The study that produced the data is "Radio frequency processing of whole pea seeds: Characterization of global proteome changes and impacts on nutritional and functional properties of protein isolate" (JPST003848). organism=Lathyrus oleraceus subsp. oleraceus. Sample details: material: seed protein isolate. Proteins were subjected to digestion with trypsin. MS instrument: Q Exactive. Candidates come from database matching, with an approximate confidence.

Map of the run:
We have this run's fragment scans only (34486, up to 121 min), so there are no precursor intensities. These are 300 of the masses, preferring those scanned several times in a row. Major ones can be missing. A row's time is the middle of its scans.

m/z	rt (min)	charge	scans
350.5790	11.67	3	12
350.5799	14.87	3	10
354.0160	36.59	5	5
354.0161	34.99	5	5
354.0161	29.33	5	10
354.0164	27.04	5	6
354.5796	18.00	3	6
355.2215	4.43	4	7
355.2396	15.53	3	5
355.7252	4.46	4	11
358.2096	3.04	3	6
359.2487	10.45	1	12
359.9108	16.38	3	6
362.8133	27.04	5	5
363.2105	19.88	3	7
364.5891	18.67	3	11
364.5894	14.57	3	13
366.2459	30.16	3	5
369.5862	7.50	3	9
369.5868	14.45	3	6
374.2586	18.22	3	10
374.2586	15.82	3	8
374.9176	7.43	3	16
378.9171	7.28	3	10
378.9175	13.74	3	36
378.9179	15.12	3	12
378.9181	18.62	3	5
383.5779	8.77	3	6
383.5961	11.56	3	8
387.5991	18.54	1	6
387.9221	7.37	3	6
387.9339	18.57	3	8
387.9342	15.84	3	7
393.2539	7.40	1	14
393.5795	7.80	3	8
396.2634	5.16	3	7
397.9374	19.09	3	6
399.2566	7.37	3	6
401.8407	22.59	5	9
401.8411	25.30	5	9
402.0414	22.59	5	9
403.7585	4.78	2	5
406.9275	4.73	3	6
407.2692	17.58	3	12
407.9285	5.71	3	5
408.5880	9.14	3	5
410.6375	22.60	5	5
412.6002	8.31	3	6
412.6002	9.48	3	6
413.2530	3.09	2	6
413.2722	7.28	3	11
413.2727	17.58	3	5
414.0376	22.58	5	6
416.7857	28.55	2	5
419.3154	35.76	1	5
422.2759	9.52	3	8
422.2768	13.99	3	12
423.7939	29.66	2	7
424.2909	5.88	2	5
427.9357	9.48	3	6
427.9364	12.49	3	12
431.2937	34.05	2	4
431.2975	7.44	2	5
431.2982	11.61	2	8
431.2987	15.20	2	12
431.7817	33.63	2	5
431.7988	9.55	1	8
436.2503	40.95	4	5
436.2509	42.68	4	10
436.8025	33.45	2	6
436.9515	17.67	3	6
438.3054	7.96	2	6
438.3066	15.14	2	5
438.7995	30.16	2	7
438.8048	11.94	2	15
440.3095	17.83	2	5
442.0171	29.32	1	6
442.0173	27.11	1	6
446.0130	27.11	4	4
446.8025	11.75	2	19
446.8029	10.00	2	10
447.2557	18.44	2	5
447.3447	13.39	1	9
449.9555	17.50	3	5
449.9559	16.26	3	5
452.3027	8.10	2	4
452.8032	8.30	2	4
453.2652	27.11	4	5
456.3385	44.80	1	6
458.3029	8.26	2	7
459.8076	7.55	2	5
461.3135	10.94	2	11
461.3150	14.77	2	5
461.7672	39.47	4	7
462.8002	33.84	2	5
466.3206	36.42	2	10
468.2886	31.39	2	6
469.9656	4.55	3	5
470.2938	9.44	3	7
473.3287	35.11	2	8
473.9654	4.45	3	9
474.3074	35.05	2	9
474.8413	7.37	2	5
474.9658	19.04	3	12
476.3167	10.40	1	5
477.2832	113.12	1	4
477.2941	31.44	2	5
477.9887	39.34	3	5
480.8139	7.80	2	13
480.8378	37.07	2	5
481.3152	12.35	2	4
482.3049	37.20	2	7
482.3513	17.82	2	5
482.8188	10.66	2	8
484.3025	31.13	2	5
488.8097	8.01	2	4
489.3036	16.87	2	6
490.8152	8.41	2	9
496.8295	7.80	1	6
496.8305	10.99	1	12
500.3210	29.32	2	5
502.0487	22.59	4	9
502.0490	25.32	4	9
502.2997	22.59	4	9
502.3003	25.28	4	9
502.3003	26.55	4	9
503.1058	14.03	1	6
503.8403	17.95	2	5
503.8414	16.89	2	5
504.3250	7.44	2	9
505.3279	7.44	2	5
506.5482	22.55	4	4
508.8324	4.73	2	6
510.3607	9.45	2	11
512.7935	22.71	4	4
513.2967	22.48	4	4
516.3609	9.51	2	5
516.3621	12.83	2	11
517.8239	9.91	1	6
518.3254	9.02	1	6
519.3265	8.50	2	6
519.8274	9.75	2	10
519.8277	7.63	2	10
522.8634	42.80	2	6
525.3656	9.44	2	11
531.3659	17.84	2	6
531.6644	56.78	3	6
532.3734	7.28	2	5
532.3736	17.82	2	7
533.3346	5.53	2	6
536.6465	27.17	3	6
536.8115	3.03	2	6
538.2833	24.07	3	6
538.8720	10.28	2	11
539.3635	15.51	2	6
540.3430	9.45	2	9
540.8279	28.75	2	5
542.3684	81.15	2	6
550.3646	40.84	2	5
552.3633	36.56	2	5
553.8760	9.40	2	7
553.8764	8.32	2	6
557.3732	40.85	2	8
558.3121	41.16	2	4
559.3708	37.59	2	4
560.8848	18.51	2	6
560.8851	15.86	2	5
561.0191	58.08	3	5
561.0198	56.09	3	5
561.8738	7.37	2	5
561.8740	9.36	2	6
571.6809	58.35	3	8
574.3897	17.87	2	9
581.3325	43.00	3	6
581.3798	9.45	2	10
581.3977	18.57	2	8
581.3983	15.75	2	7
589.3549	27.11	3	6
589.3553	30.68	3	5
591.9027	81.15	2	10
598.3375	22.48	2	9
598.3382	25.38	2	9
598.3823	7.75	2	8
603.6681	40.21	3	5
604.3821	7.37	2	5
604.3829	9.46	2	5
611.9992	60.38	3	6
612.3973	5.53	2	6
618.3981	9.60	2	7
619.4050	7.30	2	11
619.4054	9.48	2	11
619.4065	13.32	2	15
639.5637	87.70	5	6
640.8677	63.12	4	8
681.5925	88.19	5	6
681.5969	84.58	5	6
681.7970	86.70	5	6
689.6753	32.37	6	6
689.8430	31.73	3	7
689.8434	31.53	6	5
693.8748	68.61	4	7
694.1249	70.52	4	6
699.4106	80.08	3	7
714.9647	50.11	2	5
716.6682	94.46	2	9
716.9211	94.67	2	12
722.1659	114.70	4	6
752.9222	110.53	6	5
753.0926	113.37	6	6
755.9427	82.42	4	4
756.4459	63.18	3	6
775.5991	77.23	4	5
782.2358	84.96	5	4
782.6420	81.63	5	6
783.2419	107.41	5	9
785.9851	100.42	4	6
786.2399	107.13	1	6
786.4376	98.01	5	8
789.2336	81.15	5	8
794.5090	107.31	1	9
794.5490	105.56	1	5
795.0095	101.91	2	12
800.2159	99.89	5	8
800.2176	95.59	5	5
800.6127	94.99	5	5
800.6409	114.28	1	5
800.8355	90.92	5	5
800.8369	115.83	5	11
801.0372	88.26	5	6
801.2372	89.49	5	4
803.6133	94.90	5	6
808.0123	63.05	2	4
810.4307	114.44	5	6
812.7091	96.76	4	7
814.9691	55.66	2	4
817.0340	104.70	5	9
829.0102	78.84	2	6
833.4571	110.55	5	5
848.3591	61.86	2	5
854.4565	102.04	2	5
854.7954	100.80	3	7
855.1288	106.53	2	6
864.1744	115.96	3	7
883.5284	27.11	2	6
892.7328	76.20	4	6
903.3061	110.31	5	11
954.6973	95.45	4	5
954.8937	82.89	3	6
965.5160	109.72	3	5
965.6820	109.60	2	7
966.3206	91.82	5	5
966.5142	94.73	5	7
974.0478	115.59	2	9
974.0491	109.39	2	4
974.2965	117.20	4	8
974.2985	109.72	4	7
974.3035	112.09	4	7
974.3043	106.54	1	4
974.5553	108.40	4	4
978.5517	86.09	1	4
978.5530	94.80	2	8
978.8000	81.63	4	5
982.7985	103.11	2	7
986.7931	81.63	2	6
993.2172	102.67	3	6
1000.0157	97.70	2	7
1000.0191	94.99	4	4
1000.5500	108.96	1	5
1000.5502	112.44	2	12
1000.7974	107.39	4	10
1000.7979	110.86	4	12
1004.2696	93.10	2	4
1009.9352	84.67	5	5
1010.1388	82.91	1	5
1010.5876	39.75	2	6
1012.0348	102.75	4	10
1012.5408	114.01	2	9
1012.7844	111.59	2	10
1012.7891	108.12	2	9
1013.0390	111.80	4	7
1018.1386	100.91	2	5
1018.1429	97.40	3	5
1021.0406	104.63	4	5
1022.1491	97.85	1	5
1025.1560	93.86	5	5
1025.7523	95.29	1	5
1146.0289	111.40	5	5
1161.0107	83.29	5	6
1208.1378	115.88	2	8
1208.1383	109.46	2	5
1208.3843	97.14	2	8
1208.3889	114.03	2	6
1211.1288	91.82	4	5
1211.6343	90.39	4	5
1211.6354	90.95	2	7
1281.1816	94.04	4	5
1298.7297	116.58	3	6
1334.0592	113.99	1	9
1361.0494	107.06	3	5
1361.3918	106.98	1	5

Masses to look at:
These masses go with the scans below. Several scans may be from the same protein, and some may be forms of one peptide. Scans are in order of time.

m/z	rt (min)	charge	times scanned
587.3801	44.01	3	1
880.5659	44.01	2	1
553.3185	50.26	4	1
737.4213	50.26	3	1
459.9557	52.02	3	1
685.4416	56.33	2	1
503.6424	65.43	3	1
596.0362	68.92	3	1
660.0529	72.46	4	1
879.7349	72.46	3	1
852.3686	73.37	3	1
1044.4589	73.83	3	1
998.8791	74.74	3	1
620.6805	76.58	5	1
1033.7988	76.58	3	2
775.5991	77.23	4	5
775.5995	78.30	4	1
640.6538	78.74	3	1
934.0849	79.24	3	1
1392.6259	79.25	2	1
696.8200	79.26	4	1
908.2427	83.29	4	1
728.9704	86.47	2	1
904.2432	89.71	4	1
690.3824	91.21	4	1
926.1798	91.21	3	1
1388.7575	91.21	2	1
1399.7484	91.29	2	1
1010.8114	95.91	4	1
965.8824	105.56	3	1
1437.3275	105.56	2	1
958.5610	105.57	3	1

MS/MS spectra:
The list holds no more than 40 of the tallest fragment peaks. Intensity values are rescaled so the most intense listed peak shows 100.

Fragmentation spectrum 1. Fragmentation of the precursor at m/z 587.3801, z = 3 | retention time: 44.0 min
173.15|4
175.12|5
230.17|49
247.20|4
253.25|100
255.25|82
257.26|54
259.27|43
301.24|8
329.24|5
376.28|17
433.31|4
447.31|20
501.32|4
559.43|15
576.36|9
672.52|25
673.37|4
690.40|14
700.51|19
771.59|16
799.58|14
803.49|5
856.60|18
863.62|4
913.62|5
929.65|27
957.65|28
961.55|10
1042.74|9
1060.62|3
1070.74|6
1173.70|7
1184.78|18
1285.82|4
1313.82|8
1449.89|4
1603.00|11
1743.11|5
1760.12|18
Peptide: [+229.1629]-K[+229.1629]IVGTLNEAK[+229.1629] - 0.99
Protein: Triose-phosphate isomerase (KIW84_057850, A0A9D5ANH2)
Fragment assignments: 230.17: tag ion, 376.28: y1, 447.31: y2, 559.43: a1, 576.36: y3, 672.52: a2, 673.37: y4-NH3, 690.40: y4, 700.51: b2, 771.59: a3, 799.58: b3, 856.60: b4, 929.65: a5, 957.65: b5, 961.55: y7, 1042.74: a6, 1060.62: y8, 1070.74: b6, 1173.70: y9, 1184.78: b7, 1285.82: a8, 1313.82: b8, 1760.12: precursor

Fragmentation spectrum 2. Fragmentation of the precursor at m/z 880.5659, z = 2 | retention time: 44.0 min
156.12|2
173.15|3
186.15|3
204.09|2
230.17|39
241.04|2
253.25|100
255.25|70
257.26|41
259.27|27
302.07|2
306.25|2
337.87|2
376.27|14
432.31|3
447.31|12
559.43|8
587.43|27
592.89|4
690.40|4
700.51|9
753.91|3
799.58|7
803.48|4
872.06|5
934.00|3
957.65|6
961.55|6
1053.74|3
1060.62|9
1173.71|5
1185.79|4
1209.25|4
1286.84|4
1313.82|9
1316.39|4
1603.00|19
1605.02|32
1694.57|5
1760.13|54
Same neutral mass as scan 1, at another charge and at about the same time. Shared peaks include scan 1's b5, b8, y1, y2, y4, y7, y8 and y9.
Peptide: [+229.1629]-K[+229.1629]IVGTLNEAK[+229.1629] - 0.99
Protein: Triose-phosphate isomerase (KIW84_057850, A0A9D5ANH2)
Fragment assignments: 230.17: tag ion, 376.27: y1, 447.31: y2, 559.43: a1, 587.43: b1, 592.89: b7++, 690.40: y4, 700.51: b2, 799.58: b3, 803.48: y5, 872.06: precursor-NH3++, 957.65: b5, 961.55: y7, 1060.62: y8, 1173.71: y9, 1313.82: b8, 1760.13: precursor

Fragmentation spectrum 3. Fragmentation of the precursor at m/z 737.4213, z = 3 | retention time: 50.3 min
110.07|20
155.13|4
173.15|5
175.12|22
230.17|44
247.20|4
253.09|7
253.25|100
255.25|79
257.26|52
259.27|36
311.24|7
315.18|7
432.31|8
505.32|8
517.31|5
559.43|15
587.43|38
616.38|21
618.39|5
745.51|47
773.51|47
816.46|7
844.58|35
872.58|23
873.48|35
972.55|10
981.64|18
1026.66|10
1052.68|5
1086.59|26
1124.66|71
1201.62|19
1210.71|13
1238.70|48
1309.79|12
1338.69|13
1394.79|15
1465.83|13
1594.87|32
Peptide: [+229.1629]-K[+229.1629]WVHDNVGAEVAASLR - 0.99
Protein: Triose-phosphate isomerase (KIW84_057850, A0A9D5ANH2)
Fragment assignments: 110.07: imm H, 175.12: y1, 230.17: tag ion, 253.09: int HD, 505.32: b4++, 517.31: y5, 559.43: a1, 587.43: b1, 616.38: y6, 745.51: a2, 773.51: b2, 816.46: y8, 844.58: a3, 872.58: b3, 873.48: y9, 972.55: y10, 1086.59: y11, 1124.66: b5, 1201.62: y12, 1210.71: a6, 1238.70: b6, 1338.69: y13, 1394.79: b8, 1465.83: b9, 1594.87: b10

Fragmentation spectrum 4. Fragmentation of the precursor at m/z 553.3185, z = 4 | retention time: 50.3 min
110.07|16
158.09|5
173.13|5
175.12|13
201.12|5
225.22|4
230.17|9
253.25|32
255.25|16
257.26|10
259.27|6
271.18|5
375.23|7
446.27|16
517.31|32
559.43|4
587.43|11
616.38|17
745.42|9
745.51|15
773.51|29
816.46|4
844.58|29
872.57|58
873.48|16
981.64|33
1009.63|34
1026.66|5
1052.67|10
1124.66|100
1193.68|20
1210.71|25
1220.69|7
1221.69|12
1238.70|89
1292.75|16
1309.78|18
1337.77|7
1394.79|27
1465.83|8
The same neutral mass as scan 3, in a different charge state and at about the same time. Shared peaks include that scan's b6, b8, b9, y1, y5, y6, y8 and y9.
Peptide: [+229.1629]-K[+229.1629]WVHDNVGAEVAASLR - 0.99
Protein: Triose-phosphate isomerase (KIW84_057850, A0A9D5ANH2)
Fragment assignments: 110.07: imm H, 158.09: y1-NH3, 173.13: int SL-CO, 175.12: y1, 201.12: int SL, 230.17: tag ion, 271.18: y2-NH3, 375.23: y3, 446.27: y4, 517.31: y5, 559.43: a1, 587.43: b1, 616.38: y6, 745.42: y7, 745.51: a2, 773.51: b2, 816.46: y8, 844.58: a3, 872.57: b3, 873.48: y9, 981.64: a4, 1009.63: b4, 1124.66: b5, 1210.71: a6, 1220.69: b6-H2O, 1238.70: b6, 1309.78: a7, 1337.77: b7, 1394.79: b8, 1465.83: b9

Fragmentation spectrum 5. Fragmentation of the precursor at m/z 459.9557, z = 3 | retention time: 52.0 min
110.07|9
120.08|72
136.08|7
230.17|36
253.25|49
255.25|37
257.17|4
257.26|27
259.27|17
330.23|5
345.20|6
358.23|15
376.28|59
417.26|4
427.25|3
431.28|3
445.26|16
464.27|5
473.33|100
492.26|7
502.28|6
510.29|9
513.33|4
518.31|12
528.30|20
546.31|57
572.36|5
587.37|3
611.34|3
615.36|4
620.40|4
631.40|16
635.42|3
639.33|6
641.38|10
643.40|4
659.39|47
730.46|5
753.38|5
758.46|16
Peptide: [+229.1629]-QSTLVFPK[+229.1629] - 0.99
Protein: Heat shock 70 kDa protein 14 (KIW84_058227, A0A9D4X5D0)
Fragment assignments: 120.08: imm F, 230.17: tag ion, 330.23: a1, 358.23: b1, 376.28: y1, 417.26: a2, 427.25: b2-H2O, 445.26: b2, 473.33: y2, 518.31: a3, 528.30: b3-H2O, 546.31: b3, 620.40: y3, 631.40: a4, 641.38: b4-H2O, 659.39: b4, 730.46: a5, 758.46: b5

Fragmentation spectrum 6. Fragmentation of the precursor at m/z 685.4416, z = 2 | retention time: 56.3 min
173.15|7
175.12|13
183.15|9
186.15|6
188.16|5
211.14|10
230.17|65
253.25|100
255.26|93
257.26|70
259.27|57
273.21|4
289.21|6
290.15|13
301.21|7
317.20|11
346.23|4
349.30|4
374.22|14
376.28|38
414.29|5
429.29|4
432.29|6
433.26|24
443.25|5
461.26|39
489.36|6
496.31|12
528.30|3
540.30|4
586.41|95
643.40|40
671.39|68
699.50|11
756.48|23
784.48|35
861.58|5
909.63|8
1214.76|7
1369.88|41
Peptide: [+229.1629]-SGSPLIPLK[+229.1629] - 0.99
Protein: UspA domain-containing protein (KIW84_076603, A0A9D5A1D2)
Fragment assignments: 230.17: tag ion, 289.21: a1, 317.20: b1, 346.23: a2, 374.22: b2, 376.28: y1, 433.26: a3, 443.25: b3-H2O, 461.26: b3, 489.36: y2, 540.30: b4-H2O, 586.41: y3, 643.40: a5, 671.39: b5, 699.50: y4, 756.48: a6, 784.48: b6, 909.63: y6, 1369.88: precursor

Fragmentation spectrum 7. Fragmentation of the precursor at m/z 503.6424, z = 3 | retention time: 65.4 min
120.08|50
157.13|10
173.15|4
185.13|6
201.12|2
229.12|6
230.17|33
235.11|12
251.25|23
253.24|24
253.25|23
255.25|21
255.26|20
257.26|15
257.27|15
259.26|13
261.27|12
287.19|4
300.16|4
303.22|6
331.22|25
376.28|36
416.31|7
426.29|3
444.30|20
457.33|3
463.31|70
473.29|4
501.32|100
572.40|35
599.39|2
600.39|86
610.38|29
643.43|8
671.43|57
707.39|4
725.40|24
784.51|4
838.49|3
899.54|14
Peptide: [+229.1629]-TIGVALDFSK[+229.1629] - 0.99
Protein: UspA domain-containing protein (KIW84_076603, A0A9D5A1D2)
Fragment assignments: 120.08: imm F, 157.13: int AL-CO, 185.13: int AL, 201.12: int LD-CO, 229.12: int LD, 230.17: tag ion, 235.11: int FS, 300.16: int ALD, 303.22: a1, 331.22: b1, 376.28: y1, 416.31: a2, 426.29: b2-H2O, 444.30: b2, 463.31: y2, 501.32: b3, 572.40: a4, 600.39: b4, 610.38: y3, 643.43: a5, 671.43: b5, 707.39: y4-H2O, 725.40: y4, 784.51: b6, 838.49: y5, 899.54: b7

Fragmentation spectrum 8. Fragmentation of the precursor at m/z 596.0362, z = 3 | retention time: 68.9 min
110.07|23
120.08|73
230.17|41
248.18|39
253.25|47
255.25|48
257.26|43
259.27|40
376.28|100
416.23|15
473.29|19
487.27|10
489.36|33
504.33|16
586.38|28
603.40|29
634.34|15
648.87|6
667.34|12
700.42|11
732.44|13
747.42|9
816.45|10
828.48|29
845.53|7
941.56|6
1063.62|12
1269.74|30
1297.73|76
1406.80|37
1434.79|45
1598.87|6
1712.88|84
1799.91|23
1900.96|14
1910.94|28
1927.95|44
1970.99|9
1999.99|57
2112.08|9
Peptide: [+229.1629]-SGVLNQLLEVQK[+229.1629] - 0.99
Protein: Inositol-pentakisphosphate 2-kinase (KIW84_060173, A0A9D4W0M5)
Fragment assignments: 230.17: tag ion, 376.28: y1, 473.29: b3, 504.33: y2, 586.38: b4, 603.40: y3, 700.42: b5, 732.44: y4, 828.48: b6, 845.53: y5, 941.56: b7

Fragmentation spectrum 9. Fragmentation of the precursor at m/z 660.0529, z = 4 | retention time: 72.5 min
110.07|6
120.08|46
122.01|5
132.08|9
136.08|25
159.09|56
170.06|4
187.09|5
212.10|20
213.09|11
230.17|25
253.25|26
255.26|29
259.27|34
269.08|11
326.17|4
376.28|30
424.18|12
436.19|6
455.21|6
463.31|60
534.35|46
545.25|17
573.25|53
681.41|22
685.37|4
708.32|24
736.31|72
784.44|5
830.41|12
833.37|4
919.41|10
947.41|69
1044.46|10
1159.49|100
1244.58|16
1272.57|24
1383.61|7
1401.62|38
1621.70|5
Peptide: [+229.1629]-C[+45.9877]GHYPNPDIEYGWC[+45.9877]FASK[+229.1629] - 0.90
Protein: Albumin-1 A (P62926)
Fragment assignments: 110.07: imm H, 120.08: imm F, 136.08: imm Y, 159.09: imm W, 212.10: int PN, 213.09: int PD, 230.17: tag ion, 326.17: int PDI, 376.28: y1, 424.18: int PNPD, 436.19: b2, 455.21: int PDIE, 463.31: y2, 534.35: y3, 545.25: a3, 573.25: b3, 681.41: y4, 708.32: a4, 736.31: b4, 830.41: y5, 833.37: b5, 919.41: a6, 947.41: b6, 1044.46: b7, 1159.49: b8, 1244.58: a9, 1272.57: b9, 1383.61: b10-H2O, 1401.62: b10, 1621.70: b12

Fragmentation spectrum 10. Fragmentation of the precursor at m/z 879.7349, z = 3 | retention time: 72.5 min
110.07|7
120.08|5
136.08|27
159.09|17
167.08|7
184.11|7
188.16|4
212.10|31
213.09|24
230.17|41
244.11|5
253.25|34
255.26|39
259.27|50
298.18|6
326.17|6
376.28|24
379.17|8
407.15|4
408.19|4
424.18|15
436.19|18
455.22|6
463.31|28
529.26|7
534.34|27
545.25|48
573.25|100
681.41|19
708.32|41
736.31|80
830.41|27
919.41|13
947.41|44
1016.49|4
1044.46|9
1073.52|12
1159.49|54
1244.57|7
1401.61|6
The same neutral mass as scan 9, in a different charge state and at about the same time. The peaks in common include scan 9's b7, b8, b10, y1, y2, y3, y4 and y5.
Peptide: [+229.1629]-C[+45.9877]GHYPNPDIEYGWC[+45.9877]FASK[+229.1629] - 0.90
Protein: Albumin-1 A (P62926)
Fragment assignments: 110.07: imm H, 120.08: imm F, 136.08: imm Y, 159.09: imm W, 184.11: int PN-CO, 212.10: int PN, 213.09: int PD, 230.17: tag ion, 244.11: int GW, 326.17: int PDI, 376.28: y1, 379.17: b1, 408.19: a2, 424.18: int PNPD, 436.19: b2, 455.22: int PDIE, 463.31: y2, 534.34: y3, 545.25: a3, 573.25: b3, 681.41: y4, 708.32: a4, 736.31: b4, 830.41: y5, 919.41: a6, 947.41: b6, 1016.49: y6, 1044.46: b7, 1073.52: y7, 1159.49: b8, 1401.61: b10

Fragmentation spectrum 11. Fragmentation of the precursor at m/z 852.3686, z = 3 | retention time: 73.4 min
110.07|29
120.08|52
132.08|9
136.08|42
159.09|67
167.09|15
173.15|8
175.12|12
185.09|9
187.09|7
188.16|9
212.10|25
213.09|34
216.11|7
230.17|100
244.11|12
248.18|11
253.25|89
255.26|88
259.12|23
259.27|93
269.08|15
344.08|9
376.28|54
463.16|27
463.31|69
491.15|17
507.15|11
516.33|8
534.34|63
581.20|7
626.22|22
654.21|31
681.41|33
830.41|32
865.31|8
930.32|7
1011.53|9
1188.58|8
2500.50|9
Against scan 9, the neutral mass is about 82.10 Da lighter. The peaks in common include scan 9's y1, y2, y3, y4 and y5. Shifted by that mass: scan 9's b3 to 491.15 (b4 here), b4 to 654.21 (b5 here), b6 to 865.31 (b7 here).
Peptide: FC[+45.9877]GHYPNPDIEYGWC[+45.9877]FASK[+229.1629] - 0.90
Protein: Albumin-1 A (P62926)
Fragment assignments: 110.07: imm H, 120.08: imm F, 136.08: imm Y, 159.09: imm W, 185.09: int PD-CO, 212.10: int PN, 213.09: int PD, 216.11: int GW-CO, 230.17: tag ion, 244.11: int GW, 269.08: a2, 344.08: int C[+45.9877]GH, 376.28: y1, 463.16: a4, 463.31: y2, 491.15: b4, 507.15: int C[+45.9877]GHY, 516.33: y3-H2O, 534.34: y3, 626.22: a5, 654.21: b5, 681.41: y4, 830.41: y5, 865.31: b7

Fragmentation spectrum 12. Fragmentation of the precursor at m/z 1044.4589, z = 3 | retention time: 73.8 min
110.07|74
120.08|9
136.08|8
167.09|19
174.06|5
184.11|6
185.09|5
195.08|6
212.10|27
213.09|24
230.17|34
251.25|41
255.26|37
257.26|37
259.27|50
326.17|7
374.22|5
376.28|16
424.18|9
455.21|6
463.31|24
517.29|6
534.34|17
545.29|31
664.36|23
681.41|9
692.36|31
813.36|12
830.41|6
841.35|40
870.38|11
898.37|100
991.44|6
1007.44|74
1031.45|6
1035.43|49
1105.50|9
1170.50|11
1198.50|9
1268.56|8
Peptide: [+229.1629]-GSGNFC[+45.9877]GHYPNPDIEYGW[+31.9898]C[+45.9877]FASK[+229.1629] - 0.40
Protein: Albumin-1 A (P62926), if the peptide is right
Fragment assignments: 110.07: imm H, 120.08: imm F, 136.08: imm Y, 184.11: int PN-CO, 185.09: int PD-CO, 212.10: int PN, 213.09: int PD, 230.17: tag ion, 326.17: int PDI, 374.22: b2, 376.28: y1, 424.18: int PNPD, 455.21: int PDIE, 463.31: y2, 517.29: a4, 534.34: y3, 545.29: b4, 664.36: a5, 681.41: y4, 692.36: b5, 813.36: y11++, 830.41: y5, 841.35: b6, 870.38: a7, 898.37: b7, 1007.44: a8, 1031.45: y6-NH3, 1035.43: b8, 1105.50: y7, 1170.50: a9, 1198.50: b9, 1268.56: y8

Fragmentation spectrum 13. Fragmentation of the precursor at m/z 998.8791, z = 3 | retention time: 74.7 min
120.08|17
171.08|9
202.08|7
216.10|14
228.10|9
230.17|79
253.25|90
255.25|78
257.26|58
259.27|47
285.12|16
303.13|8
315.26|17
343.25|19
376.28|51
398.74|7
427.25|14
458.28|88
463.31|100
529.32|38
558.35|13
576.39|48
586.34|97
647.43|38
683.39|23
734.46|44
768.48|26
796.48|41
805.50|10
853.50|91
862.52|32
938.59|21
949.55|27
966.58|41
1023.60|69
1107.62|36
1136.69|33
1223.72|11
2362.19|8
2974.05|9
Peptide: [+229.1629]-LDQPLGLGLSNTGTSGFGTSGASAISK[+229.1629] - 0.99
Protein: RanBD1 domain-containing protein (KIW84_077119, A0A9D4W018)
Fragment assignments: 120.08: imm F, 202.08: int SN, 216.10: int NT, 230.17: tag ion, 285.12: int SNT-H2O, 303.13: int SNT, 315.26: a1, 343.25: b1, 376.28: y1, 458.28: b2, 463.31: y2, 558.35: a3, 576.39: y3, 586.34: b3, 647.43: y4, 683.39: b4, 734.46: y5, 768.48: a5, 796.48: b5, 805.50: y6, 853.50: b6, 862.52: y7, 938.59: a7, 949.55: y8, 966.58: b7, 1023.60: b8, 1107.62: y10, 1136.69: b9, 1223.72: b10

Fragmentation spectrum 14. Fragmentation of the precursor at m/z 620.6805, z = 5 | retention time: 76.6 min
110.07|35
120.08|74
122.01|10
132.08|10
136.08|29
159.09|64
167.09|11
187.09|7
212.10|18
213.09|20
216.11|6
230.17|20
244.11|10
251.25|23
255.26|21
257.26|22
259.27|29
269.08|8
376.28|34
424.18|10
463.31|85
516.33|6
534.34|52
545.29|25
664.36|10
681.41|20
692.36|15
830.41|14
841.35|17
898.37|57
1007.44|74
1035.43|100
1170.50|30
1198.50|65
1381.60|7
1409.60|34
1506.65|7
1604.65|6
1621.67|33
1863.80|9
Relative to scan 10, the neutral mass is about 462.18 Da heavier. The peaks in common include scan 10's y1, y2, y3, y4 and y5. Shifted by that mass: scan 10's b1 to 841.35 (b6 here), b2 to 898.37 (b7 here), b3 to 1035.43 (b8 here), b4 to 1198.50 (b9 here), b6 to 1409.60 (b11 here).
Peptide: [+229.1629]-GSGNFC[+45.9877]GHYPNPDIEYGWC[+45.9877]FASK[+229.1629] - 0.90
Protein: Albumin-1 A (P62926)
Fragment assignments: 110.07: imm H, 120.08: imm F, 136.08: imm Y, 159.09: imm W, 212.10: int PN, 213.09: int PD, 216.11: int GW-CO, 230.17: tag ion, 244.11: int GW, 376.28: y1, 424.18: int PNPD, 463.31: y2, 516.33: y3-H2O, 534.34: y3, 545.29: b4, 664.36: a5, 681.41: y4, 692.36: b5, 830.41: y5, 841.35: b6, 898.37: b7, 1007.44: a8, 1035.43: b8, 1170.50: a9, 1198.50: b9, 1381.60: a11, 1409.60: b11, 1506.65: b12, 1604.65: b13-NH3, 1621.67: b13, 1863.80: b15

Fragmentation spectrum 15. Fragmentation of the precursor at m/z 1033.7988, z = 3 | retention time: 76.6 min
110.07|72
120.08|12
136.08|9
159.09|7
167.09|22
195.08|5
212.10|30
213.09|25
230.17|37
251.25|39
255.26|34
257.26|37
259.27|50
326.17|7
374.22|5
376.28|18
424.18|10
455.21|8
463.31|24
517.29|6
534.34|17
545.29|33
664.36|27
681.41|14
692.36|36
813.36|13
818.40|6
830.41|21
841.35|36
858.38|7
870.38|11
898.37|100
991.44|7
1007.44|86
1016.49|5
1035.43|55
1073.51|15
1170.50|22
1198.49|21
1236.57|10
The same neutral mass as scan 14, in a different charge state and at about the same time. Recurring here: scan 14's b7, b8, b9, y1, y2, y3, y4 and y5.
Peptide: [+229.1629]-GSGNFC[+45.9877]GHYPNPDIEYGWC[+45.9877]FASK[+229.1629] - 0.90
Protein: Albumin-1 A (P62926)
Fragment assignments: 110.07: imm H, 120.08: imm F, 136.08: imm Y, 159.09: imm W, 212.10: int PN, 213.09: int PD, 230.17: tag ion, 326.17: int PDI, 374.22: b2, 376.28: y1, 424.18: int PNPD, 455.21: int PDIE, 463.31: y2, 517.29: a4, 534.34: y3, 545.29: b4, 664.36: a5, 681.41: y4, 692.36: b5, 813.36: a6, 830.41: y5, 841.35: b6, 870.38: a7, 898.37: b7, 1007.44: a8, 1016.49: y6, 1035.43: b8, 1073.51: y7, 1170.50: a9, 1198.49: b9, 1236.57: y8

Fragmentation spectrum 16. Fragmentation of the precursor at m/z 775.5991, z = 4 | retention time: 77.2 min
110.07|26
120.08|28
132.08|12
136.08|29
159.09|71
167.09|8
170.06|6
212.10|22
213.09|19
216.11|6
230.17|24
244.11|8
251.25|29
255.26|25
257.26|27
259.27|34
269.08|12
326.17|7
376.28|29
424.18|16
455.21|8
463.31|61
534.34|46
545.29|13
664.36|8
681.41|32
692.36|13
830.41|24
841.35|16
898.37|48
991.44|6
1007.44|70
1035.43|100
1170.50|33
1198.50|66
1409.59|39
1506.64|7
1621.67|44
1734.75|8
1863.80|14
The same neutral mass as scan 14, in a different charge state. Shared peaks include that scan's b12, b13, b15, y1, y2, y3, y4 and y5.
Peptide: [+229.1629]-GSGNFC[+45.9877]GHYPNPDIEYGWC[+45.9877]FASK[+229.1629] - 0.90
Protein: Albumin-1 A (P62926)
Fragment assignments: 110.07: imm H, 120.08: imm F, 136.08: imm Y, 159.09: imm W, 212.10: int PN, 213.09: int PD, 216.11: int GW-CO, 230.17: tag ion, 244.11: int GW, 326.17: int PDI, 376.28: y1, 424.18: int PNPD, 455.21: int PDIE, 463.31: y2, 534.34: y3, 545.29: b4, 664.36: a5, 681.41: y4, 692.36: b5, 830.41: y5, 841.35: b6, 898.37: b7, 1007.44: a8, 1035.43: b8, 1170.50: a9, 1198.50: b9, 1409.59: b11, 1506.64: b12, 1621.67: b13, 1734.75: b14, 1863.80: b15

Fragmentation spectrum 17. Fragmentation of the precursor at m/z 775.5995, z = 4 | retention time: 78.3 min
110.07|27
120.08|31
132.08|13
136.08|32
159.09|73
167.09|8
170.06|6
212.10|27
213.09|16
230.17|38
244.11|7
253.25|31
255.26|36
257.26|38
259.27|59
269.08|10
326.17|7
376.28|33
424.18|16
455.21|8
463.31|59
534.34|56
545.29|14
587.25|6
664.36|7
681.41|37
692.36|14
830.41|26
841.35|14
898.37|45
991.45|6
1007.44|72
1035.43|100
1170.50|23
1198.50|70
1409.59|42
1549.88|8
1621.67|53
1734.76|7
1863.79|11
The same precursor as scan 16. Recurring here: scan 16's b13, b14, b15, y1, y2, y3, y4 and y5.
Peptide: [+229.1629]-GSGNFC[+45.9877]GHYPNPDIEYGWC[+45.9877]FASK[+229.1629] - 0.90
Protein: Albumin-1 A (P62926)
Fragment assignments: 110.07: imm H, 120.08: imm F, 136.08: imm Y, 159.09: imm W, 212.10: int PN, 213.09: int PD, 230.17: tag ion, 244.11: int GW, 326.17: int PDI, 376.28: y1, 424.18: int PNPD, 455.21: int PDIE, 463.31: y2, 534.34: y3, 545.29: b4, 664.36: a5, 681.41: y4, 692.36: b5, 830.41: y5, 841.35: b6, 898.37: b7, 1007.44: a8, 1035.43: b8, 1170.50: a9, 1198.50: b9, 1409.59: b11, 1621.67: b13, 1734.76: b14, 1863.79: b15

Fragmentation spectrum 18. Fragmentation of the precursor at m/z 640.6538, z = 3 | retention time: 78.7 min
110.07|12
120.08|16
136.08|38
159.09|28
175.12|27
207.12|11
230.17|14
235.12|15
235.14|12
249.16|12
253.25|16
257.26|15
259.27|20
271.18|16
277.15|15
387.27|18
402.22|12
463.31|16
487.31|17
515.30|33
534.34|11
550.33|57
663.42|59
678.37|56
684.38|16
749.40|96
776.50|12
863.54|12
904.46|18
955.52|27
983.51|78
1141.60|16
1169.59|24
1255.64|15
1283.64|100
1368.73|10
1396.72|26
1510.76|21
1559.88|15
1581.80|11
Relative to scan 9, the neutral mass is about 717.24 Da lighter. Recurring here: scan 9's y2 and y3. Moved by the same mass: scan 9's b10 to 684.38 (b4 here), b12 to 904.46 (b6 here).
Peptide: [+229.1629]-PDIEYGWC[+45.9877]FASK[+229.1629] - 0.65
Protein: Albumin-1 A (P62926), if the peptide is right
Fragment assignments: 120.08: imm F, 136.08: imm Y, 159.09: imm W, 230.17: tag ion, 463.31: y2, 534.34: y3, 684.38: b4, 904.46: b6

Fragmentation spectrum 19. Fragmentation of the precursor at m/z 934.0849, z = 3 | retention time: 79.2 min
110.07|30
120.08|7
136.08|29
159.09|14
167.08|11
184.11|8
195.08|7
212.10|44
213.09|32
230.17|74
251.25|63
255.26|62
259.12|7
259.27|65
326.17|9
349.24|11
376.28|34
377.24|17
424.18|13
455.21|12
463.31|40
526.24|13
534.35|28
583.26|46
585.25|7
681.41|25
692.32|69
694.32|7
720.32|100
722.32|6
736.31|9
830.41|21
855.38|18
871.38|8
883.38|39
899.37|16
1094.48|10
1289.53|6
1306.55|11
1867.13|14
Peptide: unidentified

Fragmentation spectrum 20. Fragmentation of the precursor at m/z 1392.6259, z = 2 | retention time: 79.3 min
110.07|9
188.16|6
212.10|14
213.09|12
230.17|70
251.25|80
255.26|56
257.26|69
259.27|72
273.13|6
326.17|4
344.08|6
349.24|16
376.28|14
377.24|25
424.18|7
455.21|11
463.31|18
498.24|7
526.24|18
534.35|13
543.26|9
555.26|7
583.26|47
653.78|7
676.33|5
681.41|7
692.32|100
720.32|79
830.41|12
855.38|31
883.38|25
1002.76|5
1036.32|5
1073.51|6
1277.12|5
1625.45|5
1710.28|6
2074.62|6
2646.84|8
Against scan 11, this peptide measures about 229.15 Da heavier. Shared peaks include scan 11's y1, y2, y3, y4 and y5. Shifted by that mass: scan 11's b4 to 720.32, b5 to 883.38.
Peptide: [+229.1629]-FC[+45.9877]GHYPNPDIEYGWC[+45.9877]FASK[+229.1629] - 0.90
Protein: Albumin-1 A (P62926)
Fragment assignments: 110.07: imm H, 230.17: tag ion, 326.17: int PDI, 344.08: int C[+45.9877]GH, 349.24: a1, 376.28: y1, 377.24: b1, 424.18: int PNPD, 455.21: int PDIE, 463.31: y2, 498.24: a2, 526.24: b2, 534.35: y3, 555.26: a3, 583.26: b3, 653.78: b9++, 681.41: y4, 692.32: a4, 720.32: b4, 830.41: y5, 855.38: a5, 883.38: b5, 1073.51: y7

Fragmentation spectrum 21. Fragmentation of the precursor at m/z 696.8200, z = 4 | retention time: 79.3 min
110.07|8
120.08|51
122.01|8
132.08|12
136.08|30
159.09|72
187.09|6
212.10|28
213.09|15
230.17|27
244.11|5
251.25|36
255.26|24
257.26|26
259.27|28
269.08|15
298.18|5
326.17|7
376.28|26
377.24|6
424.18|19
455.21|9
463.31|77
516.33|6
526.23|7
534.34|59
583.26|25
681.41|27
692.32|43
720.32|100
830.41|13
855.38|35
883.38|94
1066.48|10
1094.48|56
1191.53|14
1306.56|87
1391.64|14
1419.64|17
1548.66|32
Same neutral mass as scan 20, at another charge and at about the same time. Shared peaks include scan 20's b3, b4, b5, y1, y2, y3, y4 and y5.
Peptide: [+229.1629]-FC[+45.9877]GHYPNPDIEYGWC[+45.9877]FASK[+229.1629] - 0.90
Protein: Albumin-1 A (P62926)
Fragment assignments: 110.07: imm H, 120.08: imm F, 136.08: imm Y, 159.09: imm W, 212.10: int PN, 213.09: int PD, 230.17: tag ion, 244.11: int GW, 326.17: int PDI, 376.28: y1, 377.24: b1, 424.18: int PNPD, 455.21: int PDIE, 463.31: y2, 516.33: y3-H2O, 526.23: b2, 534.34: y3, 583.26: b3, 681.41: y4, 692.32: precursor-H2O++++, 720.32: b4, 830.41: y5, 855.38: a5, 883.38: b5, 1066.48: a7, 1094.48: b7, 1191.53: b8, 1306.56: b9, 1391.64: a10, 1419.64: b10

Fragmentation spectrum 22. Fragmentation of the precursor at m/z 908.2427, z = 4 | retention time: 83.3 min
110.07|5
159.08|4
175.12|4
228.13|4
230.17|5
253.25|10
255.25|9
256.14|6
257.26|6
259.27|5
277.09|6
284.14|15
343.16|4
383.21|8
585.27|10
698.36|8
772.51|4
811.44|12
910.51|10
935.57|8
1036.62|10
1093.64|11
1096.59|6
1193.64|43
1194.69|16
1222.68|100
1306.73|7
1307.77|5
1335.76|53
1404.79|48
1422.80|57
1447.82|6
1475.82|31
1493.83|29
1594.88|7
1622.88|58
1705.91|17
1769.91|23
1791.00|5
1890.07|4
Peptide: [+229.1629]-K[+229.1629]GGAYTGEISAEM[+15.9949]LVNLDIPWVILGHSER - 0.99
Protein: Triose-phosphate isomerase (KIW84_057850, A0A9D5ANH2)
Fragment assignments: 110.07: imm H, 159.08: int TG, 175.12: y1, 228.13: int NL, 230.17: tag ion, 256.14: int PW-CO, 277.09: int EM[+15.9949], 284.14: int PW, 343.16: int NLD, 383.21: int PWV, 585.27: y5, 698.36: y6, 772.51: b4, 811.44: y7, 910.51: y8, 935.57: b5, 1036.62: b6, 1093.64: b7, 1096.59: y9, 1193.64: y10, 1194.69: a8, 1222.68: b8, 1306.73: y11, 1307.77: a9, 1335.76: b9, 1404.79: b10-H2O, 1422.80: b10, 1475.82: b11-H2O, 1493.83: b11, 1594.88: a12, 1622.88: b12, 1705.91: b13-CH4SO, 1769.91: b13

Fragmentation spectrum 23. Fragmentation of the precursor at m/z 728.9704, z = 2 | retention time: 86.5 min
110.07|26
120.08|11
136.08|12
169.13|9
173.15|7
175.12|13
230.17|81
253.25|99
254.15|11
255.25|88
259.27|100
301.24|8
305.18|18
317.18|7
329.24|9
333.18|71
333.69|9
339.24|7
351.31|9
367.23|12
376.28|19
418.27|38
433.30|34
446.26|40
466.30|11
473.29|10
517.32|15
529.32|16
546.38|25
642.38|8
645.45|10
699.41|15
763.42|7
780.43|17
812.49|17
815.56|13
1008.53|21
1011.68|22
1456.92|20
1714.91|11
Peptide: [+229.1629]-CIPVGLVIGK[+229.1629] - 0.90
Protein: a variant or close relative of Albumin-1 A (P62926)
Fragment assignments: 230.17: tag ion, 254.15: int PVG, 305.18: a1, 333.18: b1, 367.23: int IPVG, 376.28: y1, 418.27: a2, 433.30: y2, 446.26: b2, 466.30: int PVGLV, 546.38: y3, 642.38: b4, 645.45: y4, 699.41: b5, 812.49: b6, 815.56: y6, 1011.68: y8, 1456.92: precursor

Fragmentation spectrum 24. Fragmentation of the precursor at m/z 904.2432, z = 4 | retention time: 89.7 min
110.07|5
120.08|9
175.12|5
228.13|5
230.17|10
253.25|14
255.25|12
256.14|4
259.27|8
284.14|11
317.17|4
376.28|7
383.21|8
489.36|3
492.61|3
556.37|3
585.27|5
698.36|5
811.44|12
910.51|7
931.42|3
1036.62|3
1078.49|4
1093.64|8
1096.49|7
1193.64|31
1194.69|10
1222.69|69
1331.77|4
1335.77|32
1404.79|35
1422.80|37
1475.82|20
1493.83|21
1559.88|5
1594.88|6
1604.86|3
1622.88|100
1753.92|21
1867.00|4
Relative to scan 22, this peptide measures about 16.00 Da lighter. Shared peaks include that scan's b11, b12, y1, y5, y6, y7, y8 and y10. Shifted by that mass: that scan's b13 to 1753.92.
Peptide: [+229.1629]-K[+229.1629]GGAYTGEISAEMLVNLDIPWVILGHSER - 0.99
Protein: Triose-phosphate isomerase (KIW84_057850, A0A9D5ANH2)
Fragment assignments: 110.07: imm H, 175.12: y1, 228.13: int NL, 230.17: tag ion, 284.14: y5-H2O++, 383.21: int PWV, 585.27: y5, 698.36: y6, 811.44: y7, 910.51: y8, 1036.62: b6, 1093.64: b7, 1193.64: y10, 1194.69: a8, 1222.69: b8, 1335.77: b9, 1404.79: b10-H2O, 1422.80: b10, 1475.82: b11-H2O, 1493.83: b11, 1594.88: a12, 1604.86: b12-H2O, 1622.88: b12, 1753.92: b13, 1867.00: b14

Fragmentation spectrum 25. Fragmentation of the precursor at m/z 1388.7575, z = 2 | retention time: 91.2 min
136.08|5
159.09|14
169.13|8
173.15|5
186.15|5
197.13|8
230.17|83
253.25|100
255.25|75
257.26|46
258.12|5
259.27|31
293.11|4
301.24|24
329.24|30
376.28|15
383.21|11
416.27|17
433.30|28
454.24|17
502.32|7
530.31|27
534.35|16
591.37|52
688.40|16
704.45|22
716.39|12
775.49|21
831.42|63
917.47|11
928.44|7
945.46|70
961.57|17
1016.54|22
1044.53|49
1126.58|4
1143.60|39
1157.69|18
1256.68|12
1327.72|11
Peptide: [+229.1629]-VSNWDNVVLAYEPVWAIGTGK[+229.1629] - 0.99
Protein: Triose-phosphate isomerase (KIW84_057850, A0A9D5ANH2)
Fragment assignments: 136.08: imm Y, 159.09: imm W, 169.13: int PV-CO, 197.13: int PV, 230.17: tag ion, 258.12: int WA, 293.11: int YE, 301.24: a1, 329.24: b1, 376.28: y1, 383.21: int PVW, 416.27: b2, 433.30: y2, 454.24: int PVWA, 502.32: a3, 530.31: b3, 534.35: y3, 591.37: y4, 688.40: a4, 704.45: y5, 716.39: b4, 775.49: y6, 831.42: b5, 917.47: a6, 928.44: b6-NH3, 945.46: b6, 961.57: y7, 1016.54: a7, 1044.53: b7, 1126.58: b8-NH3, 1143.60: b8, 1157.69: y9, 1256.68: b9, 1327.72: b10

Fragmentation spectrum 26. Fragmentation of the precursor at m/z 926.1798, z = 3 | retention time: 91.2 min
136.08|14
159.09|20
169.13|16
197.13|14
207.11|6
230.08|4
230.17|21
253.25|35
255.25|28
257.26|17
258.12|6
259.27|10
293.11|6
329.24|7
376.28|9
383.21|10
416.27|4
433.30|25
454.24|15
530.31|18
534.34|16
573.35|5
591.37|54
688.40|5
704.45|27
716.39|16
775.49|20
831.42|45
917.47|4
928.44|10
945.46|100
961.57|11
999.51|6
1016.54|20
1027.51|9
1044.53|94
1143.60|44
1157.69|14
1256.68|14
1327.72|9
Same neutral mass as scan 25, in a different charge state and at about the same time. Recurring here: that scan's y1, y2, y3, y4, y5, y6, y7 and y9.
Peptide: [+229.1629]-VSNWDNVVLAYEPVWAIGTGK[+229.1629] - 0.99
Protein: Triose-phosphate isomerase (KIW84_057850, A0A9D5ANH2)
Fragment assignments: 136.08: imm Y, 159.09: imm W, 169.13: int PV-CO, 197.13: int PV, 230.08: int DN, 230.17: tag ion, 258.12: int WA, 293.11: int YE, 329.24: b1, 376.28: y1, 383.21: int PVW, 416.27: b2, 433.30: y2, 454.24: int PVWA, 530.31: b3, 534.34: y3, 573.35: y4-H2O, 591.37: y4, 688.40: a4, 704.45: y5, 716.39: b4, 775.49: y6, 831.42: b5, 917.47: a6, 928.44: b6-NH3, 945.46: b6, 961.57: y7, 1016.54: a7, 1027.51: b7-NH3, 1044.53: b7, 1143.60: b8, 1157.69: y9, 1256.68: b9, 1327.72: b10

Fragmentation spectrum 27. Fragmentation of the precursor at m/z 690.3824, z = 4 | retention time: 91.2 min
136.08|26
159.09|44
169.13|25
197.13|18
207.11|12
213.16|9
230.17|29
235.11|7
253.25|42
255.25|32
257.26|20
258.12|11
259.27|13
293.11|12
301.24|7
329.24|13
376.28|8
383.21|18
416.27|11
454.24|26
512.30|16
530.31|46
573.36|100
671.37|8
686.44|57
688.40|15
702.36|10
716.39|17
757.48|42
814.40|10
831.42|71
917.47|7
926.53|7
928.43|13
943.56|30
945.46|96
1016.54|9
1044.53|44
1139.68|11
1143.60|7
Compared with scan 25, the neutral mass is about 18.00 Da lighter. Recurring here: that scan's b2, b3, b4, b5, b6, b7, b8 and y1. Shifted by that mass: that scan's y4 to 573.36, y5 to 686.44, y6 to 757.48, y7 to 943.56, y9 to 1139.68.
Peptide: [+229.1629]-VSNWDNVVLAYEPVWAIGT[-18.0106]GK[+229.1629] - 0.85
Protein: Triose-phosphate isomerase (KIW84_057850, A0A9D5ANH2)
Fragment assignments: 136.08: imm Y, 159.09: imm W, 169.13: int PV-CO, 197.13: int PV, 207.11: int AY-CO, 213.16: int VL, 230.17: tag ion, 235.11: int AY, 258.12: int WA, 293.11: int YE, 301.24: a1, 329.24: b1, 376.28: y1, 383.21: int PVW, 416.27: b2, 454.24: int PVWA, 512.30: b3-H2O, 530.31: b3, 573.36: y4, 686.44: y5, 688.40: a4, 716.39: b4, 757.48: y6, 814.40: b5-NH3, 831.42: b5, 917.47: a6, 926.53: y7-NH3, 928.43: b6-NH3, 943.56: y7, 945.46: b6, 1016.54: a7, 1044.53: b7, 1139.68: y9, 1143.60: b8

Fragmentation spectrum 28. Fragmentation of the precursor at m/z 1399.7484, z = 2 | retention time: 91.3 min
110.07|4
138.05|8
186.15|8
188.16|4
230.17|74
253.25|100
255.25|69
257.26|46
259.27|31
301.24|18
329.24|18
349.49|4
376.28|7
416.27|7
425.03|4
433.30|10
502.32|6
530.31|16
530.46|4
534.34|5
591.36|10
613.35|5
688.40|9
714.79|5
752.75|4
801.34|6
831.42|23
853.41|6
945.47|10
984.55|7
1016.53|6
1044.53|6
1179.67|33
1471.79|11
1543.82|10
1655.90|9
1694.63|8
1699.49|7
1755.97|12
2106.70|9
Compared with scan 26, the neutral mass is about 21.96 Da heavier. Recurring here: that scan's b3, b5, b6, b7, y1, y2, y3 and y4.
Peptide: [+229.1629]-VSNWDNVVLAYEPVWAIGTGK[+229.1629] + a sodium ion in place of a proton (+21.982 Da) (site open) - 0.90
Protein: Triose-phosphate isomerase (KIW84_057850, A0A9D5ANH2)
Fragment assignments: 230.17: tag ion, 301.24: a1, 329.24: b1, 376.28: y1, 416.27: b2, 433.30: y2, 502.32: a3, 530.31: b3, 534.34: y3, 591.36: y4, 831.42: b5, 945.47: b6, 984.55: y16++, 1016.53: a7, 1044.53: b7, 1471.79: y11, 1655.90: y13

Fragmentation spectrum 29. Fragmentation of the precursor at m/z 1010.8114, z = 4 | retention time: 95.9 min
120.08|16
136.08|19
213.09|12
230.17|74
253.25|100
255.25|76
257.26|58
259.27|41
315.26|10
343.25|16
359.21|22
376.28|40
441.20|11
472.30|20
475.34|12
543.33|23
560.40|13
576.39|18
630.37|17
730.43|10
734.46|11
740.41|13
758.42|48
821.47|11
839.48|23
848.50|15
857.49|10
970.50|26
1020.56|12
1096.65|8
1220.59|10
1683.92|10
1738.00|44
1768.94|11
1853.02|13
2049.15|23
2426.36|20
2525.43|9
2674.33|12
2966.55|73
Peptide: [+229.1629]-ELASQPDIDGFLVGGASLK[+229.1629]PEFVDIINSATVK[+229.1629] + a sodium ion in place of a proton (+21.982 Da) (site open) - 0.40
Protein: Triose-phosphate isomerase (KIW84_057850, A0A9D5ANH2), if the peptide is right
Fragment assignments: 120.08: imm F, 230.17: tag ion, 359.21: b1, 376.28: y1, 441.20: int PDID, 472.30: b2, 475.34: y2, 543.33: b3, 576.39: y3, 630.37: b4, 730.43: a5, 734.46: y5, 740.41: b5-H2O, 758.42: b5, 848.50: y6, 970.50: b7, 1683.92: y13, 2426.36: y19, 2525.43: y20, 2966.55: b24

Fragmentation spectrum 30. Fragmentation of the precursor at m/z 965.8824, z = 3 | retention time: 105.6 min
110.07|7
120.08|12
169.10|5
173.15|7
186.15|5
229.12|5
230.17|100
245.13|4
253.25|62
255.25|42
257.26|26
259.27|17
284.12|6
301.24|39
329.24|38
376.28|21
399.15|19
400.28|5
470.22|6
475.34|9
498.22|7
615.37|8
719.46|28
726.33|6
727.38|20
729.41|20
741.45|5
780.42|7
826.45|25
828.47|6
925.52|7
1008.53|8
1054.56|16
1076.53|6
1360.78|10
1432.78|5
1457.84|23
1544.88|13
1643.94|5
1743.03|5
Peptide: unknown

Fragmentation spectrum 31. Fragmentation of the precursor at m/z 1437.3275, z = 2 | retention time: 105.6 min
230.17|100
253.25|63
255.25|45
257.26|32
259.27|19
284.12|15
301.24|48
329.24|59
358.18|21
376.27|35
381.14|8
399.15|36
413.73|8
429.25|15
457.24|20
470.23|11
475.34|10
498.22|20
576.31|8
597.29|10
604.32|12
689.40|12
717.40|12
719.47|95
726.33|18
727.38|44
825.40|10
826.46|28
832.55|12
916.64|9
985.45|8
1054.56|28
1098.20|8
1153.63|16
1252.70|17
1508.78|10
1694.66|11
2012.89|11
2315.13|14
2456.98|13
Peptide: [+229.1629]-VPGEDVVEVVVSPPYVFLPFVK[+229.1629] - 0.90
Protein: Triose-phosphate isomerase (KIW84_057850, A0A9D5ANH2)
Fragment assignments: 230.17: tag ion, 284.12: int PGE, 301.24: a1, 329.24: b1, 358.18: int PPY, 376.27: y1, 399.15: int PGED, 457.24: int PPYV, 475.34: y2, 498.22: int PGEDV, 597.29: int PGEDVV, 604.32: int PPYVF, 717.40: int PPYVFL, 719.47: y4, 727.38: b5, 826.46: b6, 832.55: y5, 1054.56: b8, 1153.63: b9, 1252.70: b10

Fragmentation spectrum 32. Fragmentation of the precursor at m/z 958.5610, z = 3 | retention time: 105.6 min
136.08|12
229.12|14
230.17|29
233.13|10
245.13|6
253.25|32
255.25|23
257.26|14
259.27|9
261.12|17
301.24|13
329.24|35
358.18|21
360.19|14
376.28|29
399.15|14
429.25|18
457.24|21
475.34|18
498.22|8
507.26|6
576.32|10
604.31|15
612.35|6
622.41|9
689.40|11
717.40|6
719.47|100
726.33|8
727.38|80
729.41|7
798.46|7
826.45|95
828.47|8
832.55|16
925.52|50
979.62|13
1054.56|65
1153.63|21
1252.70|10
Same neutral mass as scan 31, at another charge and at about the same time. Recurring here: scan 31's b6, b8, b9, b10, y1, y2, y4 and y5.
Peptide: [+229.1629]-VPGEDVVEVVVSPPYVFLPFVK[+229.1629] - 0.90
Protein: Triose-phosphate isomerase (KIW84_057850, A0A9D5ANH2)
Fragment assignments: 136.08: imm Y, 229.12: int VE, 230.17: tag ion, 233.13: int PY-CO, 245.13: int PF, 261.12: int PY, 301.24: a1, 329.24: b1, 358.18: int PPY, 360.19: int PYV, 376.28: y1, 399.15: int PGED, 457.24: int PPYV, 475.34: y2, 498.22: int PGEDV, 507.26: int PYVF, 604.31: int PPYVF, 612.35: b4, 622.41: y3, 717.40: int PPYVFL, 719.47: y4, 727.38: b5, 798.46: a6, 826.45: b6, 832.55: y5, 925.52: b7, 979.62: y6, 1054.56: b8, 1153.63: b9, 1252.70: b10

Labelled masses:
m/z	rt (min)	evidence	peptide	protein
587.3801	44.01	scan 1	[+229.1629]-K[+229.1629]IVGTLNEAK[+229.1629]	Triose-phosphate isomerase (A0A9D5ANH2)
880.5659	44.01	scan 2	[+229.1629]-K[+229.1629]IVGTLNEAK[+229.1629]	Triose-phosphate isomerase (A0A9D5ANH2)
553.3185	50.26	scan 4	[+229.1629]-K[+229.1629]WVHDNVGAEVAASLR	Triose-phosphate isomerase (A0A9D5ANH2)
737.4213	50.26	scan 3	[+229.1629]-K[+229.1629]WVHDNVGAEVAASLR	Triose-phosphate isomerase (A0A9D5ANH2)
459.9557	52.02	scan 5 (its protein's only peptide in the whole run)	[+229.1629]-QSTLVFPK[+229.1629]	Heat shock 70 kDa protein 14 (A0A9D4X5D0) (rests on one peptide)
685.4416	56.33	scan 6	[+229.1629]-SGSPLIPLK[+229.1629]	UspA domain-containing protein (A0A9D5A1D2)
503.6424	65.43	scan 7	[+229.1629]-TIGVALDFSK[+229.1629]	UspA domain-containing protein (A0A9D5A1D2)
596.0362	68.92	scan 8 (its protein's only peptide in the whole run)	[+229.1629]-SGVLNQLLEVQK[+229.1629]	Inositol-pentakisphosphate 2-kinase (A0A9D4W0M5) (rests on one peptide)
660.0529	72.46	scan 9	[+229.1629]-C[+45.9877]GHYPNPDIEYGWC[+45.9877]FASK[+229.1629]	Albumin-1 A (P62926)
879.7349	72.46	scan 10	[+229.1629]-C[+45.9877]GHYPNPDIEYGWC[+45.9877]FASK[+229.1629]	Albumin-1 A (P62926)
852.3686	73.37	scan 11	FC[+45.9877]GHYPNPDIEYGWC[+45.9877]FASK[+229.1629]	Albumin-1 A (P62926)
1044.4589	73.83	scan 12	[+229.1629]-GSGNFC[+45.9877]GHYPNPDIEYGW[+31.9898]C[+45.9877]FASK[+229.1629] (only a guess)	Albumin-1 A (P62926), if the peptide is right
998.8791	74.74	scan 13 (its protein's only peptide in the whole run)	[+229.1629]-LDQPLGLGLSNTGTSGFGTSGASAISK[+229.1629]	RanBD1 domain-containing protein (A0A9D4W018) (rests on one peptide)
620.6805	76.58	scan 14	[+229.1629]-GSGNFC[+45.9877]GHYPNPDIEYGWC[+45.9877]FASK[+229.1629]	Albumin-1 A (P62926)
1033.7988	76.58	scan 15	[+229.1629]-GSGNFC[+45.9877]GHYPNPDIEYGWC[+45.9877]FASK[+229.1629]	Albumin-1 A (P62926)
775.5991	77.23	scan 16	[+229.1629]-GSGNFC[+45.9877]GHYPNPDIEYGWC[+45.9877]FASK[+229.1629]	Albumin-1 A (P62926)
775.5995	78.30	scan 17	[+229.1629]-GSGNFC[+45.9877]GHYPNPDIEYGWC[+45.9877]FASK[+229.1629]	Albumin-1 A (P62926)
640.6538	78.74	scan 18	[+229.1629]-PDIEYGWC[+45.9877]FASK[+229.1629] (uncertain)	Albumin-1 A (P62926), if the peptide is right
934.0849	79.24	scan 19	unknown	-
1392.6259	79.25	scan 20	[+229.1629]-FC[+45.9877]GHYPNPDIEYGWC[+45.9877]FASK[+229.1629]	Albumin-1 A (P62926)
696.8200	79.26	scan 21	[+229.1629]-FC[+45.9877]GHYPNPDIEYGWC[+45.9877]FASK[+229.1629]	Albumin-1 A (P62926)
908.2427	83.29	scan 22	[+229.1629]-K[+229.1629]GGAYTGEISAEM[+15.9949]LVNLDIPWVILGHSER	Triose-phosphate isomerase (A0A9D5ANH2)
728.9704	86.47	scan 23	[+229.1629]-CIPVGLVIGK[+229.1629]	a variant or close relative of Albumin-1 A (P62926)
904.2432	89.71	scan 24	[+229.1629]-K[+229.1629]GGAYTGEISAEMLVNLDIPWVILGHSER	Triose-phosphate isomerase (A0A9D5ANH2)
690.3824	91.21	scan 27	[+229.1629]-VSNWDNVVLAYEPVWAIGT[-18.0106]GK[+229.1629]	Triose-phosphate isomerase (A0A9D5ANH2)
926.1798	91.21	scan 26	[+229.1629]-VSNWDNVVLAYEPVWAIGTGK[+229.1629]	Triose-phosphate isomerase (A0A9D5ANH2)
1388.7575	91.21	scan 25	[+229.1629]-VSNWDNVVLAYEPVWAIGTGK[+229.1629]	Triose-phosphate isomerase (A0A9D5ANH2)
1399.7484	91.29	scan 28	[+229.1629]-VSNWDNVVLAYEPVWAIGTGK[+229.1629] and a sodium ion in place of a proton (+21.982 Da), position not fixed by the fragments	Triose-phosphate isomerase (A0A9D5ANH2)
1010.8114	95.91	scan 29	[+229.1629]-ELASQPDIDGFLVGGASLK[+229.1629]PEFVDIINSATVK[+229.1629], carrying a sodium ion in place of a proton (+21.982 Da) at an undetermined site (only a guess)	Triose-phosphate isomerase (A0A9D5ANH2), if the peptide is right
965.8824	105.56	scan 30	unknown	-
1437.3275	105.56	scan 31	[+229.1629]-VPGEDVVEVVVSPPYVFLPFVK[+229.1629]	Triose-phosphate isomerase (A0A9D5ANH2)
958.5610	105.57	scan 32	[+229.1629]-VPGEDVVEVVVSPPYVFLPFVK[+229.1629]	Triose-phosphate isomerase (A0A9D5ANH2)

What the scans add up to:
- Scans 1, 2, 3, 4, 22, 24, 25, 26, 27, 28, 31 and 32: 5 peptides of Triose-phosphate isomerase (KIW84_057850, A0A9D5ANH2). These scans cover residues 22-53, 71-99, 155-175 and 191-206 of its 252 residues. Scan 29 may belong here too.
- Scans 6 and 7: 2 peptides of UspA domain-containing protein (KIW84_076603, A0A9D5A1D2). These scans cover residues 31-40 and 81-89 of its 187 residues.
- Scans 9, 10, 11, 14, 15, 16, 17, 20, 21 and 23: 4 peptides of Albumin-1 A (P62926) or of its close relatives. Scans 12 and 18 may belong here too.